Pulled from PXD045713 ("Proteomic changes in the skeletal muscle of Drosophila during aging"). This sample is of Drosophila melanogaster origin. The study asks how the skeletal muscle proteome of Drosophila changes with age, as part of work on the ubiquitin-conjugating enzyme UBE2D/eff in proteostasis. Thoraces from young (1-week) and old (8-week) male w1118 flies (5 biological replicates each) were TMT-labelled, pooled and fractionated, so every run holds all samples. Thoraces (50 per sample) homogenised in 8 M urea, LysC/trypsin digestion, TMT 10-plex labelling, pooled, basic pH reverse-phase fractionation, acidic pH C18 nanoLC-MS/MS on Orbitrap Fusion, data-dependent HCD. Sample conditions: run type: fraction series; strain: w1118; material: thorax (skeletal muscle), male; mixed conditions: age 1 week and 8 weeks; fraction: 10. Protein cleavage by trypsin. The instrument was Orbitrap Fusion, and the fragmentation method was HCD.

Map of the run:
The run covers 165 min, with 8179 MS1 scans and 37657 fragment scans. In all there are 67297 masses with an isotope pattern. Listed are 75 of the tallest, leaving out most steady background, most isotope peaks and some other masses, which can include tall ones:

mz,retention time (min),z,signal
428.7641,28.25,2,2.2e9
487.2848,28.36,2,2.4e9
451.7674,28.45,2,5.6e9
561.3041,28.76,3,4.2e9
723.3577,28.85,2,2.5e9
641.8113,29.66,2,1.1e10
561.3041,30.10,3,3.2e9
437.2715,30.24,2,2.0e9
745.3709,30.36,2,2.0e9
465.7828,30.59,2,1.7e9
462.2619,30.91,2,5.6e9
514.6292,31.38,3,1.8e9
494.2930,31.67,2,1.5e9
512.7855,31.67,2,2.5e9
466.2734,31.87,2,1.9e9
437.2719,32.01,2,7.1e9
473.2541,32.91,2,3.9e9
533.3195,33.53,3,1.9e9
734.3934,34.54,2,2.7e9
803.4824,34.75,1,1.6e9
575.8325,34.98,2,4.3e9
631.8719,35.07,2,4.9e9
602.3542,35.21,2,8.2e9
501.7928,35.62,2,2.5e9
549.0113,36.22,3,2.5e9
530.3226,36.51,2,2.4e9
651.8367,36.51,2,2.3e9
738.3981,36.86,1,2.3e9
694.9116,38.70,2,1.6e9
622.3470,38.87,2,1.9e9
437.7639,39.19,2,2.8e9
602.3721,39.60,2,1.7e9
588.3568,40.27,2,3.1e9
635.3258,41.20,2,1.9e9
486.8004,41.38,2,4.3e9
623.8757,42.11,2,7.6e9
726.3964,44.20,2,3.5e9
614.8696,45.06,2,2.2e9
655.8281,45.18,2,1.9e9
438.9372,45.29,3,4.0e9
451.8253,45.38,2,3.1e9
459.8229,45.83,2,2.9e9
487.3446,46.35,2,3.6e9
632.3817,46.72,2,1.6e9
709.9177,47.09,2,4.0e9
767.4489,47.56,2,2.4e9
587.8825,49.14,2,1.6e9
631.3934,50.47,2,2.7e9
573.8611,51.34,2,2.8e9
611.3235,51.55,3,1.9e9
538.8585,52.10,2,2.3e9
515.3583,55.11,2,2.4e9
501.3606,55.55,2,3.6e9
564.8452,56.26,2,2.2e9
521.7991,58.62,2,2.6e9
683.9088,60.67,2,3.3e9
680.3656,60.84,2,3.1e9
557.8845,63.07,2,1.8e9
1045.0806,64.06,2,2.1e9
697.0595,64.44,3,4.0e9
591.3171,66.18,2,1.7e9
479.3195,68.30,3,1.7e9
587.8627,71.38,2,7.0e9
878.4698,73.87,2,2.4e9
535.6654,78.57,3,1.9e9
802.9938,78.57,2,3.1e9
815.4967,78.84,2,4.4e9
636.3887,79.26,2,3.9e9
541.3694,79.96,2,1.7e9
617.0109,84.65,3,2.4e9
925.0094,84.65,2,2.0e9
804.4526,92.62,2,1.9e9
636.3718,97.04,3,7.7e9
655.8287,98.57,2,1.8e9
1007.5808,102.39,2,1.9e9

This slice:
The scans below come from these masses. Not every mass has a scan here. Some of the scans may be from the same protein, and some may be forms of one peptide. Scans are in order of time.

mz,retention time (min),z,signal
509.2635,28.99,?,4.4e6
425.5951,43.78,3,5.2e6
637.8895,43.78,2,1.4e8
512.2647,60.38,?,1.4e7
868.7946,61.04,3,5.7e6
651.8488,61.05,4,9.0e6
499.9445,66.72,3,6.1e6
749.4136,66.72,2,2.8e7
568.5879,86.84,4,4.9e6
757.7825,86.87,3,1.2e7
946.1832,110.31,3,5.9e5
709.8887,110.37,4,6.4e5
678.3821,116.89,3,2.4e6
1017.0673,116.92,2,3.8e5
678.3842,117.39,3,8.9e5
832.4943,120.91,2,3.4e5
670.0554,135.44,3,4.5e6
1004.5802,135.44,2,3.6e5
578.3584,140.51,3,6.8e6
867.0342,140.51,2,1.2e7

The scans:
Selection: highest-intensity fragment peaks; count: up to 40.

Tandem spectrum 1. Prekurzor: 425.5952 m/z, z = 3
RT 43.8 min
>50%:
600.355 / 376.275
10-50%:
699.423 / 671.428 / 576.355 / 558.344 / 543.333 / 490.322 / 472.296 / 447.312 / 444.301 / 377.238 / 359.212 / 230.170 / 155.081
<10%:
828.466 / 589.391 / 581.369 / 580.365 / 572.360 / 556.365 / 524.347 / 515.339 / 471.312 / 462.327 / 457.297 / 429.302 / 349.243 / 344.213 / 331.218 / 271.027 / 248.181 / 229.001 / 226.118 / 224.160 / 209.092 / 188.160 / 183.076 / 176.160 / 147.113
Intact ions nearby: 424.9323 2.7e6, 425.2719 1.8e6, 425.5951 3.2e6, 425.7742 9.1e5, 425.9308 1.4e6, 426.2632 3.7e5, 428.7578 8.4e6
Ion assignments: y1 +K[+229.1629] 376.275, y2 +A 447.312, y2++ 224.160, y3 +E 576.355, b1 +[+229.1629]-E 359.212, b2 +I 472.296, b3 +A 543.333, b4 +G 600.355, b5 +V 699.423, b6 +E 828.466, y2-H2O 429.302, y3-H2O 558.344, a1 331.218, a2 444.301, a3 515.339, a4 572.360, a5 671.428, cleaved tag 230.170
Rank 1: [+229.1629]-EIAGVEAK[+229.1629]
Confidence: 0.99
From: Probable prefoldin subunit 4 (Pfdn4, Q9VRL3)

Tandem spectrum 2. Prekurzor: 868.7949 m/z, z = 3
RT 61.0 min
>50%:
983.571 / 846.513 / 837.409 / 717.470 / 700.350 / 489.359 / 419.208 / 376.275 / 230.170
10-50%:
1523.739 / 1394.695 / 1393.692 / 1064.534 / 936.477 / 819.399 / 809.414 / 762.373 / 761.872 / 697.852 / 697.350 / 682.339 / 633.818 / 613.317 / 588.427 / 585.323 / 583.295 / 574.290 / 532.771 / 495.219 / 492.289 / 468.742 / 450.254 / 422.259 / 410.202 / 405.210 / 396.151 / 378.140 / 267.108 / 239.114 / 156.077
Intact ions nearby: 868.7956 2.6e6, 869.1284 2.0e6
Ion assignments: y1 +K[+229.1629] 376.275, y2 +L 489.359, y3 +V 588.427, y4 +E 717.470, y5 +E 846.513, y6 +H 983.571, y6++ 492.289, b2 +[+229.1629]-GY 450.254, b3 +Y 613.317, b4 +S 700.350, b5 +H 837.409, b5++ 419.208, b6 +V 936.477, b6++ 468.742, b7 +Q 1064.534, b7++ 532.771, b8++ +T 583.295, b10 +LD 1393.692, b10++ 697.350, b11++ +E 761.872, b4-H2O 682.339, b5-H2O 819.399, b5-H2O++ 410.202, b8-H2O++ 574.290, a2 422.259, a3 585.323, a5 809.414, int HE-CO 239.114, int HE 267.108, int HEE-H2O 378.140, int HEE 396.151, int EVHE 495.219, cleaved tag 230.170, b10++ isotope 697.852, b11++ isotope 762.373, b10 isotope 1394.695
Rank 1: [+229.1629]-GYYSHVQTLDEVHEEVLK[+229.1629]
Confidence: 0.99
From: Ca[2+] channel Muscle-specific alpha2/delta subunit, isoform A (Ca-Ma2d, Q8IP22)

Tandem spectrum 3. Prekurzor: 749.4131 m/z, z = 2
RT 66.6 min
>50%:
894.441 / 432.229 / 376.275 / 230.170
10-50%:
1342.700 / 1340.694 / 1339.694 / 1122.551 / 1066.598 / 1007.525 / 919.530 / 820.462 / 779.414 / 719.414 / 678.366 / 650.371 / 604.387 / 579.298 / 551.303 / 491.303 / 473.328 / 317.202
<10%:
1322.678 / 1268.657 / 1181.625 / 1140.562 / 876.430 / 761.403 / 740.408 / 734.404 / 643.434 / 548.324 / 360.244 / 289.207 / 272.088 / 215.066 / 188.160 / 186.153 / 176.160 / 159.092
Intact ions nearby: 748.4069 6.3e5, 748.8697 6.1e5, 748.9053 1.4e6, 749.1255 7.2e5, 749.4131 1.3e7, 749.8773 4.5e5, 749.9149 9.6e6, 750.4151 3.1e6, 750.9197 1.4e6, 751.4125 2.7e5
Ion assignments: y1 +K[+229.1629] 376.275, y2 +D 491.303, y3 +L 604.387, y4 +D 719.414, y5 +T 820.462, y6 +V 919.530, y7 +F 1066.598, y8 +D 1181.625, b1 +[+229.1629]-S 317.202, b2 +D 432.229, b3 +F 579.298, b4 +V 678.366, b5 +T 779.414, b6 +D 894.441, b7 +L 1007.525, b8 +D 1122.551, b5-H2O 761.403, b6-H2O 876.430, a1 289.207, a3 551.303, a4 650.371, p-H2O++ 740.408, cleaved tag 230.170
Rank 1: [+229.1629]-SDFVTDLDK[+229.1629]
Confidence: 0.99
From: Coatomer subunit epsilon (epsilonCOP, Q9Y0Y5)

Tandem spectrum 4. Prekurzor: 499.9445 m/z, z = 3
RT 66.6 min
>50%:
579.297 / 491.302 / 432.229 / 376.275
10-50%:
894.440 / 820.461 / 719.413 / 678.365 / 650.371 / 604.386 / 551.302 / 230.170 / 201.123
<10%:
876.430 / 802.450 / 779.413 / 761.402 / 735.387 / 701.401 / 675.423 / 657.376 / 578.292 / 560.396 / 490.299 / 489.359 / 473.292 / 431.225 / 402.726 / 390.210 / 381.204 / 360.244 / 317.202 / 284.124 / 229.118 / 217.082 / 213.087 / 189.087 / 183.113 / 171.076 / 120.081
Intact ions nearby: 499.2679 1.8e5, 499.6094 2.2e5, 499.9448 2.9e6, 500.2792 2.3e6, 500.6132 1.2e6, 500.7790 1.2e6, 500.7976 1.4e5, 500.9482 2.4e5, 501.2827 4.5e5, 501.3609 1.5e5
Same neutral mass as scan 3, in a different charge state and at about the same time. Recurring here: that scan's b4, b5, b6, y1, y2, y3, y4 and y5.
Ion assignments: y1 +K[+229.1629] 376.275, y2 +D 491.302, y3 +L 604.386, y4 +D 719.413, y5 +T 820.461, b1 +[+229.1629]-S 317.202, b2 +D 432.229, b3 +F 579.297, b4 +V 678.365, b5 +T 779.413, b6 +D 894.440, y2-H2O 473.292, y4-H2O 701.401, y5-H2O 802.450, b5-H2O 761.402, b6-H2O 876.430, a3 551.302, a4 650.371, int VT-H2O 183.113, int TD-CO 189.087, int VT 201.123, int TD 217.082, int DL 229.118, immonium F 120.081, cleaved tag 230.170
Rank 1: [+229.1629]-SDFVTDLDK[+229.1629]
Confidence: 0.99
From: Coatomer subunit epsilon (epsilonCOP, Q9Y0Y5)

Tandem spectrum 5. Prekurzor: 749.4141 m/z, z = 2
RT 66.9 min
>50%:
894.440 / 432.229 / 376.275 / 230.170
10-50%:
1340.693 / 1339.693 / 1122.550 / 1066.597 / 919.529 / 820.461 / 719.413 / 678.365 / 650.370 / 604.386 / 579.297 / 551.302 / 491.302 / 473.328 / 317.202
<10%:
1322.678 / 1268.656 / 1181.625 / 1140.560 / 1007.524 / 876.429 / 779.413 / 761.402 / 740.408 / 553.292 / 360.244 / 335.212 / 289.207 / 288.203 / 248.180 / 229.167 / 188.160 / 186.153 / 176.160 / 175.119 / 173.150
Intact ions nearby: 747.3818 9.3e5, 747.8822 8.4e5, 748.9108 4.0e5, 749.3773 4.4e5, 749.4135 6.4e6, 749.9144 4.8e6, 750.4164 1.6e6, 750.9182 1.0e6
Same neutral mass as scan 4, in a different charge state and at about the same time. Shared peaks include that scan's b4, b5, b6, y1, y2, y3, y4 and y5.
Ion assignments: y1 +K[+229.1629] 376.275, y2 +D 491.302, y3 +L 604.386, y4 +D 719.413, y5 +T 820.461, y6 +V 919.529, y7 +F 1066.597, y8 +D 1181.625, b1 +[+229.1629]-S 317.202, b2 +D 432.229, b3 +F 579.297, b4 +V 678.365, b5 +T 779.413, b6 +D 894.440, b7 +L 1007.524, b8 +D 1122.550, b5-H2O 761.402, b6-H2O 876.429, a1 289.207, a3 551.302, a4 650.370, p-H2O++ 740.408, cleaved tag 230.170
Rank 1: [+229.1629]-SDFVTDLDK[+229.1629]
Confidence: 0.99
From: Coatomer subunit epsilon (epsilonCOP, Q9Y0Y5)

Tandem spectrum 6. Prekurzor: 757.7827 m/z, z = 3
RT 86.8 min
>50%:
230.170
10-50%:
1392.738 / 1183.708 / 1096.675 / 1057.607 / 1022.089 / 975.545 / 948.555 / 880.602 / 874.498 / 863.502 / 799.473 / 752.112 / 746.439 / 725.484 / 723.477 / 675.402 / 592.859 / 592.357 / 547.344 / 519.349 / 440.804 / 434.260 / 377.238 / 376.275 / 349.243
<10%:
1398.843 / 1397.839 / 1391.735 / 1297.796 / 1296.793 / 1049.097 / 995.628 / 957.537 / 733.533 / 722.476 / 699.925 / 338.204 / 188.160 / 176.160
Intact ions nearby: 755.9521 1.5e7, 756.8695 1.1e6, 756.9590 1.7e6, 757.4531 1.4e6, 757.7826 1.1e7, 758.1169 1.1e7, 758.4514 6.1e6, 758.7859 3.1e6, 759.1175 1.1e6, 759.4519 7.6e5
Ion assignments: y1 +K[+229.1629] 376.275, y2 +K[+229.1629] 733.533, y3 +F 880.602, y3++ 440.804, y4 +D 995.628, y5 +T 1096.675, y6 +S 1183.708, y6++ 592.357, y7 +I 1296.793, y8 +T 1397.839, b1 +[+229.1629]-F 377.238, b2 +G 434.260, b3 +I 547.344, b4 +Q 675.402, b5 +A 746.439, b6 +Q 874.498, b7 +T 975.545, b11 1391.735, b7-H2O 957.537, a1 349.243, a3 519.349, p-NH3+++ 752.112, cleaved tag 230.170, y6++ isotope 592.859, y7 isotope 1297.796, b11 isotope 1392.738, y8 isotope 1398.843
Rank 1: [+229.1629]-FGIQAQTISTDFK[+229.1629]K[+229.1629]
Confidence: 0.99
From: Proteasome subunit beta type-3 (Prosbeta3, Q9XYN7)

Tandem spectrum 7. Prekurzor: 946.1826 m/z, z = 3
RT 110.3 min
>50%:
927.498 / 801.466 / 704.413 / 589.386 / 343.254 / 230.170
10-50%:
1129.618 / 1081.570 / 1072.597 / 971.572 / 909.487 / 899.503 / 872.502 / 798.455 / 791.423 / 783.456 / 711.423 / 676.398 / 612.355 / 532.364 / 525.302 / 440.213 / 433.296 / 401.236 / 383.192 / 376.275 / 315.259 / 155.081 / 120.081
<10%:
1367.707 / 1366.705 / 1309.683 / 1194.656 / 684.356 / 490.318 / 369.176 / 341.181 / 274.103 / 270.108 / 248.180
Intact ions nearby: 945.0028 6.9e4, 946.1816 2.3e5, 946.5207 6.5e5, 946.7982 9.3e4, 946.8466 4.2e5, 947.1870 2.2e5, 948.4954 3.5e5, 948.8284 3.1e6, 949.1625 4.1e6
Ion assignments: y1 +K[+229.1629] 376.275, y2 +G 433.296, y3 +V 532.364, y4 +G 589.386, y5 +D 704.413, y6 +P 801.466, y6++ 401.236, y7 +A 872.502, y8 +V 971.572, b1 +[+229.1629]-I 343.254, b4 +PGD 612.355, b5 +V 711.423, b6 +S 798.455, b7 +E 927.498, b9 +PG 1081.570, b10 +L 1194.656, b11 +D 1309.683, b12 +G 1366.705, y6-H2O 783.456, b7-H2O 909.487, a1 315.259, a7 899.503, int PG 155.081, int PGD 270.108, int SGE 274.103, int PGDV 369.176, int PGLD 383.192, int PGLDG 440.213, cleaved tag 230.170, b12 isotope 1367.707
Rank 1: [+229.1629]-IPGDVSEPGLDGLSGELVAPDGVGK[+229.1629]
Confidence: 0.99
From: 6-phosphofructo 2-kinase/fructose 2,6-bisphosphatase long form (Pfrx, Q9VWH7)

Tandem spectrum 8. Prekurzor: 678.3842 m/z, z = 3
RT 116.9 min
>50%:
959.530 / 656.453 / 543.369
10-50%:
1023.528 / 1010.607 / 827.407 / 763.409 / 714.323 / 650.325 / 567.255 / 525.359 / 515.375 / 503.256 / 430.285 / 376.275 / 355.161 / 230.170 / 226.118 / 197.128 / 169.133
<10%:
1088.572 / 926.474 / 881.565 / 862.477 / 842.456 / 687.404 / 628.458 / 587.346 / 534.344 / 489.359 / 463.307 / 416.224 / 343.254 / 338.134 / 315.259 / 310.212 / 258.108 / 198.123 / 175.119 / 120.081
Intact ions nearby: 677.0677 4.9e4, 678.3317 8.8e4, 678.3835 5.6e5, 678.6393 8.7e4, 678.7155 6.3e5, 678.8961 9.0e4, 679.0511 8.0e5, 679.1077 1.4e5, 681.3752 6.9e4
Ion assignments: y1 +R 175.119, y5 567.255, y6 +F 714.323, y7 +L 827.407, y8 +V 926.474, y9 +P 1023.528, b1 +[+229.1629]-I 343.254, b2 +S 430.285, b3 +I 543.369, b4 +I 656.453, b6 +PQ 881.565, b7 +E 1010.607, y4-CH4SO 416.224, y5-CH4SO 503.256, y6-CH4SO 650.325, y7-CH4SO 763.409, y8-CH4SO 862.477, y9-CH4SO 959.530, y10-CH4SO 1088.572, b3-H2O 525.359, a1 315.259, a3 515.375, a4 628.458, int PV-CO 169.133, int PV 197.128, int PQ-CO 198.123, int PQ 226.118, int QE 258.108, int PVL 310.212, int PQE 355.161, immonium F 120.081, cleaved tag 230.170
Rank 1: [+229.1629]-ISIIPQEPVLFSGTM[+15.9949]R
Confidence: 0.99
From: Probable multidrug resistance-associated protein lethal(2)03659 (l(2)03659, P91660)

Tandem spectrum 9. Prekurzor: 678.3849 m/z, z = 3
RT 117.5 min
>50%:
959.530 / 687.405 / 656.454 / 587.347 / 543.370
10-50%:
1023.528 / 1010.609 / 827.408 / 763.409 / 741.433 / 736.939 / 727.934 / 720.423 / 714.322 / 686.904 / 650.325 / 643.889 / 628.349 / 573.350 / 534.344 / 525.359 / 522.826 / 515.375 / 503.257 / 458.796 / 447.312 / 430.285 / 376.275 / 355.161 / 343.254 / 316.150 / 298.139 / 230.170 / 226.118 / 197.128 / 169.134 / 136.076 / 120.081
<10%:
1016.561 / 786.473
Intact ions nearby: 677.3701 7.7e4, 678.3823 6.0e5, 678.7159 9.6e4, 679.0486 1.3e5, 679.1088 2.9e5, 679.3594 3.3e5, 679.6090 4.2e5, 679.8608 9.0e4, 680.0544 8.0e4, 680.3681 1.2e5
Same precursor as scan 8. Recurring here: that scan's b1, b2, b3, b4, b7, y6, y7 and y9.
Ion assignments: y6 714.322, y7 +L 827.408, y9 +PV 1023.528, b1 +[+229.1629]-I 343.254, b2 +S 430.285, b3 +I 543.370, b4 +I 656.454, b7 +PQE 1010.609, y6-CH4SO 650.325, y7-CH4SO 763.409, y9-CH4SO 959.530, y9-H2O++ 503.257, b3-H2O 525.359, a3 515.375, int PQE 355.161, immonium F 120.081, cleaved tag 230.170
Rank 1: [+229.1629]-ISIIPQEPVLFSGTM[+15.9949]R
Confidence: 0.90
From: Probable multidrug resistance-associated protein lethal(2)03659 (l(2)03659, P91660)

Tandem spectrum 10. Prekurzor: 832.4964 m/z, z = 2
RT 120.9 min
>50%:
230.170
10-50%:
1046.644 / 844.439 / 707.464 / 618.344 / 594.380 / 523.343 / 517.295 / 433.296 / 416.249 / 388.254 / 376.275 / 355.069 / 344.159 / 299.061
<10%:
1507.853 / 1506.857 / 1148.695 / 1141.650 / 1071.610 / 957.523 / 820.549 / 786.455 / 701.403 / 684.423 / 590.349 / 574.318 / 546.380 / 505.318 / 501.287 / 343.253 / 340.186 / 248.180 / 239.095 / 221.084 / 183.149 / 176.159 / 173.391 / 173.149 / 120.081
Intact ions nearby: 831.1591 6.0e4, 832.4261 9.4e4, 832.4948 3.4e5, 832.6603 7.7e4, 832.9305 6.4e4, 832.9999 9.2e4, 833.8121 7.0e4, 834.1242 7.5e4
Ion assignments: y1 +K[+229.1629] 376.275, y2 +F 523.343, y3 +A 594.380, y4 +L 707.464, y5 +L 820.549, y7 +PE 1046.644, b1 +[+229.1629]-W 416.249, b2 +T 517.295, b3 +T 618.344, b5 +PE 844.439, b6 +L 957.523, b8 +LA 1141.650, a1 388.254, a3 590.349, int PEL 340.186, immonium F 120.081, cleaved tag 230.170
Rank 1: [+229.1629]-WTTPELLAFK[+229.1629]
Confidence: 0.99
From: RH44902p (TBC1D16, Q8SY79)

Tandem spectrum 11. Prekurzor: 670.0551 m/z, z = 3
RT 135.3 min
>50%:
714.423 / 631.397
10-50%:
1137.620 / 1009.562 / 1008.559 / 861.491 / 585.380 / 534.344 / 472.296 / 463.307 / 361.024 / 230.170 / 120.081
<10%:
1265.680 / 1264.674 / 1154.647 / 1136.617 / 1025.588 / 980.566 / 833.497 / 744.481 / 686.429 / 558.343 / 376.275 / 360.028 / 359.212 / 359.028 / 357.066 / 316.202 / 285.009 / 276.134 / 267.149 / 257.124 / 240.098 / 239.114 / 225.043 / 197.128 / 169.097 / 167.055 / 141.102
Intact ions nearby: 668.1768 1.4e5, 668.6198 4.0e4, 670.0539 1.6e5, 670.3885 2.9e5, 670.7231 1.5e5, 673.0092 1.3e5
Ion assignments: y1 +K[+229.1629] 376.275, y2 +S 463.307, y3 +A 534.344, y4 +P 631.397, y4++ 316.202, y5 +I 744.481, b1 +[+229.1629]-E 359.212, b2 +L 472.296, b3 +L 585.380, b4 +E 714.423, b5 +F 861.491, b6 +F 1008.559, b7 +Q 1136.617, b8 +Q 1264.674, a4 686.429, a5 833.497, a6 980.566, int PA-CO 141.102, int PA 169.097, int QQ 257.124, int FQ 276.134, immonium F 120.081, cleaved tag 230.170, b6 isotope 1009.562, b7 isotope 1137.620
Rank 1: [+229.1629]-ELLEFFQQIPASK[+229.1629]
Confidence: 0.99
From: carboxylesterase (gas, Q8IGQ2)

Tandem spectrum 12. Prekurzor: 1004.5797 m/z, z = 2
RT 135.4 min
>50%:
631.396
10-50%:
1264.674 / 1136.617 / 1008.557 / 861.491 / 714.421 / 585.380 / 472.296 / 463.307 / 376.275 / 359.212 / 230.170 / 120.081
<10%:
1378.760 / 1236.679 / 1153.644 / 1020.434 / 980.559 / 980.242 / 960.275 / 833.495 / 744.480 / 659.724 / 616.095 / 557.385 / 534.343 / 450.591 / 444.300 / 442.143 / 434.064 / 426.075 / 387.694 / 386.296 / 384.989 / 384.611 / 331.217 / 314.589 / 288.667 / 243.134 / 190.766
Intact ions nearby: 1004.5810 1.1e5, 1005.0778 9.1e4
Same neutral mass as scan 11, at another charge and at about the same time. The peaks in common include scan 11's b6, b7, b8, y1, y2, y3, y4 and y5.
Ion assignments: y1 +K[+229.1629] 376.275, y2 +S 463.307, y3 +A 534.343, y4 +P 631.396, y5 +I 744.480, b1 +[+229.1629]-E 359.212, b2 +L 472.296, b3 +L 585.380, b4 +E 714.421, b5 +F 861.491, b6 +F 1008.557, b7 +Q 1136.617, b8 +Q 1264.674, a1 331.217, a2 444.300, a3 557.385, a5 833.495, a6 980.559, a8 1236.679, int LE 243.134, immonium F 120.081, cleaved tag 230.170
Rank 1: [+229.1629]-ELLEFFQQIPASK[+229.1629]
Confidence: 0.99
From: carboxylesterase (gas, Q8IGQ2)

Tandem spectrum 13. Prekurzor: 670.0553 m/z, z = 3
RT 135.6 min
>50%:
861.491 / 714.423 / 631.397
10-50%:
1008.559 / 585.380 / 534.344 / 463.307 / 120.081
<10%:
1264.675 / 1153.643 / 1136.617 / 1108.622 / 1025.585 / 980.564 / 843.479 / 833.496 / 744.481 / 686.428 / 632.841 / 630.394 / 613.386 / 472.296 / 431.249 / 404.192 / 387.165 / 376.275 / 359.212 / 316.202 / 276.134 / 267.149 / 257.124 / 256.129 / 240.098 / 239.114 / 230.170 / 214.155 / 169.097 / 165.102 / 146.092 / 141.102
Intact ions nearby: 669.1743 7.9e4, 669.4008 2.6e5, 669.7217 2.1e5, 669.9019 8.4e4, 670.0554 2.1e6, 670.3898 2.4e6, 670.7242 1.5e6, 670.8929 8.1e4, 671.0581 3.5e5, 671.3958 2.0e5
The same precursor as scan 11 and at about the same time. Recurring here: that scan's b7, b8, y1, y2, y3, y4, y4++ and y5.
Ion assignments: y1 +K[+229.1629] 376.275, y2 +S 463.307, y3 +A 534.344, y4 +P 631.397, y4++ 316.202, y5 +I 744.481, b1 +[+229.1629]-E 359.212, b2 +L 472.296, b3 +L 585.380, b4 +E 714.423, b5 +F 861.491, b6 +F 1008.559, b7 +Q 1136.617, b8 +Q 1264.675, y4-H2O 613.386, b5-H2O 843.479, a4 686.428, a5 833.496, a6 980.564, a7 1108.622, int PA-CO 141.102, int PA 169.097, int PAS 256.129, int QQ 257.124, int FQ 276.134, int FQQ 404.192, immonium F 120.081, cleaved tag 230.170
Rank 1: [+229.1629]-ELLEFFQQIPASK[+229.1629]
Confidence: 0.99
From: carboxylesterase (gas, Q8IGQ2)

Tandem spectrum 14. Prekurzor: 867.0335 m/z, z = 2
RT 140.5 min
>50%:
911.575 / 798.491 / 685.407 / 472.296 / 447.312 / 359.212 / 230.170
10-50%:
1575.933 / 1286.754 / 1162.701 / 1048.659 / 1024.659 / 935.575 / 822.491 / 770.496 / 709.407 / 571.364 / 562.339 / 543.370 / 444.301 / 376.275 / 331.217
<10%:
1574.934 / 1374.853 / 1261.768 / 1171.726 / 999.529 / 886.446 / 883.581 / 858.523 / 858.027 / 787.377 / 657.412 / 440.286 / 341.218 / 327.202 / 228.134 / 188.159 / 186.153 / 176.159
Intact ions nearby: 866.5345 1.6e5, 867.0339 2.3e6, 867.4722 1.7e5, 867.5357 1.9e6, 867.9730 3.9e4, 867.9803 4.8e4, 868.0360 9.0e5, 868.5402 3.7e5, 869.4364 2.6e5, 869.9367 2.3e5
Ion assignments: y1 +K[+229.1629] 376.275, y2 +A 447.312, y3 +D 562.339, y4 +F 709.407, y5 +I 822.491, y6 +L 935.575, y7 +L 1048.659, y8 +N 1162.701, y9 +V 1261.768, y10 +L 1374.853, b1 +[+229.1629]-E 359.212, b2 +L 472.296, b3 +V 571.364, b4 +N 685.407, b5 +L 798.491, b6 +L 911.575, b7 +I 1024.659, b8 +F 1171.726, b9 +D 1286.754, a1 331.217, a2 444.301, a3 543.370, a4 657.412, a5 770.496, a6 883.581, p-H2O++ 858.027, p-NH3++ 858.523, int NL 228.134, int LVN 327.202, int NLL 341.218, int LVNL 440.286, cleaved tag 230.170
Rank 1: [+229.1629]-ELVNLLIFDAK[+229.1629]
Confidence: 0.99
From: Ca[2+] channel Muscle-specific alpha2/delta subunit, isoform A (Ca-Ma2d, Q8IP22)

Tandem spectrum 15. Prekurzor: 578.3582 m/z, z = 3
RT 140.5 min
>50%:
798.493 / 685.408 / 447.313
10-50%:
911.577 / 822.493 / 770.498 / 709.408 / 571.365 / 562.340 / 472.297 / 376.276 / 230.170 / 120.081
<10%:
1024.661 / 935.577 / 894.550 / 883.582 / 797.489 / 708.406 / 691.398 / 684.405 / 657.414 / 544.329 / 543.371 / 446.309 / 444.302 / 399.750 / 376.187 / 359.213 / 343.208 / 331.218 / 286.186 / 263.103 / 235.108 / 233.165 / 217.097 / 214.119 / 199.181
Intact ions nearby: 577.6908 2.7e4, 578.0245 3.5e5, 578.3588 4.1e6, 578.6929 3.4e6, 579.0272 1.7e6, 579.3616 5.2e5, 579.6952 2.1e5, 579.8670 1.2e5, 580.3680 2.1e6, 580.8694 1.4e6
Same neutral mass as scan 14, at another charge and at about the same time. Recurring here: scan 14's b6, b7, y1, y2, y3, y4, y5 and y6.
Ion assignments: y1 +K[+229.1629] 376.276, y2 +A 447.313, y3 +D 562.340, y4 +F 709.408, y5 +I 822.493, y6 +L 935.577, b1 +[+229.1629]-E 359.213, b2 +L 472.297, b3 +V 571.365, b4 +N 685.408, b5 +L 798.493, b6 +L 911.577, b7 +I 1024.661, y3-H2O 544.329, y4-H2O 691.398, b6-NH3 894.550, a1 331.218, a2 444.302, a3 543.371, a4 657.414, a5 770.498, a6 883.582, int VN 214.119, int FD-CO 235.108, int FD 263.103, int IFD 376.187, immonium F 120.081, cleaved tag 230.170
Rank 1: [+229.1629]-ELVNLLIFDAK[+229.1629]
Confidence: 0.99
From: Ca[2+] channel Muscle-specific alpha2/delta subunit, isoform A (Ca-Ma2d, Q8IP22)

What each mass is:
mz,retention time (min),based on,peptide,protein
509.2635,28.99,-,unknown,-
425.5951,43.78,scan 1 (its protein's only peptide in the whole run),[+229.1629]-EIAGVEAK[+229.1629],Pfdn4 (rests on one peptide)
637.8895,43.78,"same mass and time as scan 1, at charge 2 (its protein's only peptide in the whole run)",[+229.1629]-EIAGVEAK[+229.1629],Pfdn4 (rests on one peptide)
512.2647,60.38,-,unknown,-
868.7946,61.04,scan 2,[+229.1629]-GYYSHVQTLDEVHEEVLK[+229.1629],Ca-Ma2d
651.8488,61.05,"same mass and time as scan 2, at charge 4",[+229.1629]-GYYSHVQTLDEVHEEVLK[+229.1629],Ca-Ma2d
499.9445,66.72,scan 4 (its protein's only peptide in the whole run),[+229.1629]-SDFVTDLDK[+229.1629],epsilonCOP (rests on one peptide)
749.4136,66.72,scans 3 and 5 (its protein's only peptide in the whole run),[+229.1629]-SDFVTDLDK[+229.1629],epsilonCOP (rests on one peptide)
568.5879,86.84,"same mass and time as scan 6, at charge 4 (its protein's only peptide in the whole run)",[+229.1629]-FGIQAQTISTDFK[+229.1629]K[+229.1629],Prosbeta3 (rests on one peptide)
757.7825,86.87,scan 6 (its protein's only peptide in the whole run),[+229.1629]-FGIQAQTISTDFK[+229.1629]K[+229.1629],Prosbeta3 (rests on one peptide)
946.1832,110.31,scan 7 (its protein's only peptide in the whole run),[+229.1629]-IPGDVSEPGLDGLSGELVAPDGVGK[+229.1629],Pfrx (rests on one peptide)
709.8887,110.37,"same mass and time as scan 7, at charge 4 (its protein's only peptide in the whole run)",[+229.1629]-IPGDVSEPGLDGLSGELVAPDGVGK[+229.1629],Pfrx (rests on one peptide)
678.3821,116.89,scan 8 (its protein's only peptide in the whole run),[+229.1629]-ISIIPQEPVLFSGTM[+15.9949]R,l(2)03659 (rests on one peptide)
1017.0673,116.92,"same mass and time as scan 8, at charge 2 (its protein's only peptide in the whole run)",[+229.1629]-ISIIPQEPVLFSGTM[+15.9949]R,l(2)03659 (rests on one peptide)
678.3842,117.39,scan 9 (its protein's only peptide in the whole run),[+229.1629]-ISIIPQEPVLFSGTM[+15.9949]R,l(2)03659 (rests on one peptide)
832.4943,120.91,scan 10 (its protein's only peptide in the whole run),[+229.1629]-WTTPELLAFK[+229.1629],TBC1D16 (rests on one peptide)
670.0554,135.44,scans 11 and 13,[+229.1629]-ELLEFFQQIPASK[+229.1629],gas
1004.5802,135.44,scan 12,[+229.1629]-ELLEFFQQIPASK[+229.1629],gas
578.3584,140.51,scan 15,[+229.1629]-ELVNLLIFDAK[+229.1629],Ca-Ma2d
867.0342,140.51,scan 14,[+229.1629]-ELVNLLIFDAK[+229.1629],Ca-Ma2d

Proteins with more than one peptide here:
- Scans 2, 14 and 15: 2 peptides of Ca[2+] channel Muscle-specific alpha2/delta subunit, isoform A (Ca-Ma2d, Q8IP22). These scans cover residues 452-469 and 775-785 of its 1215 residues.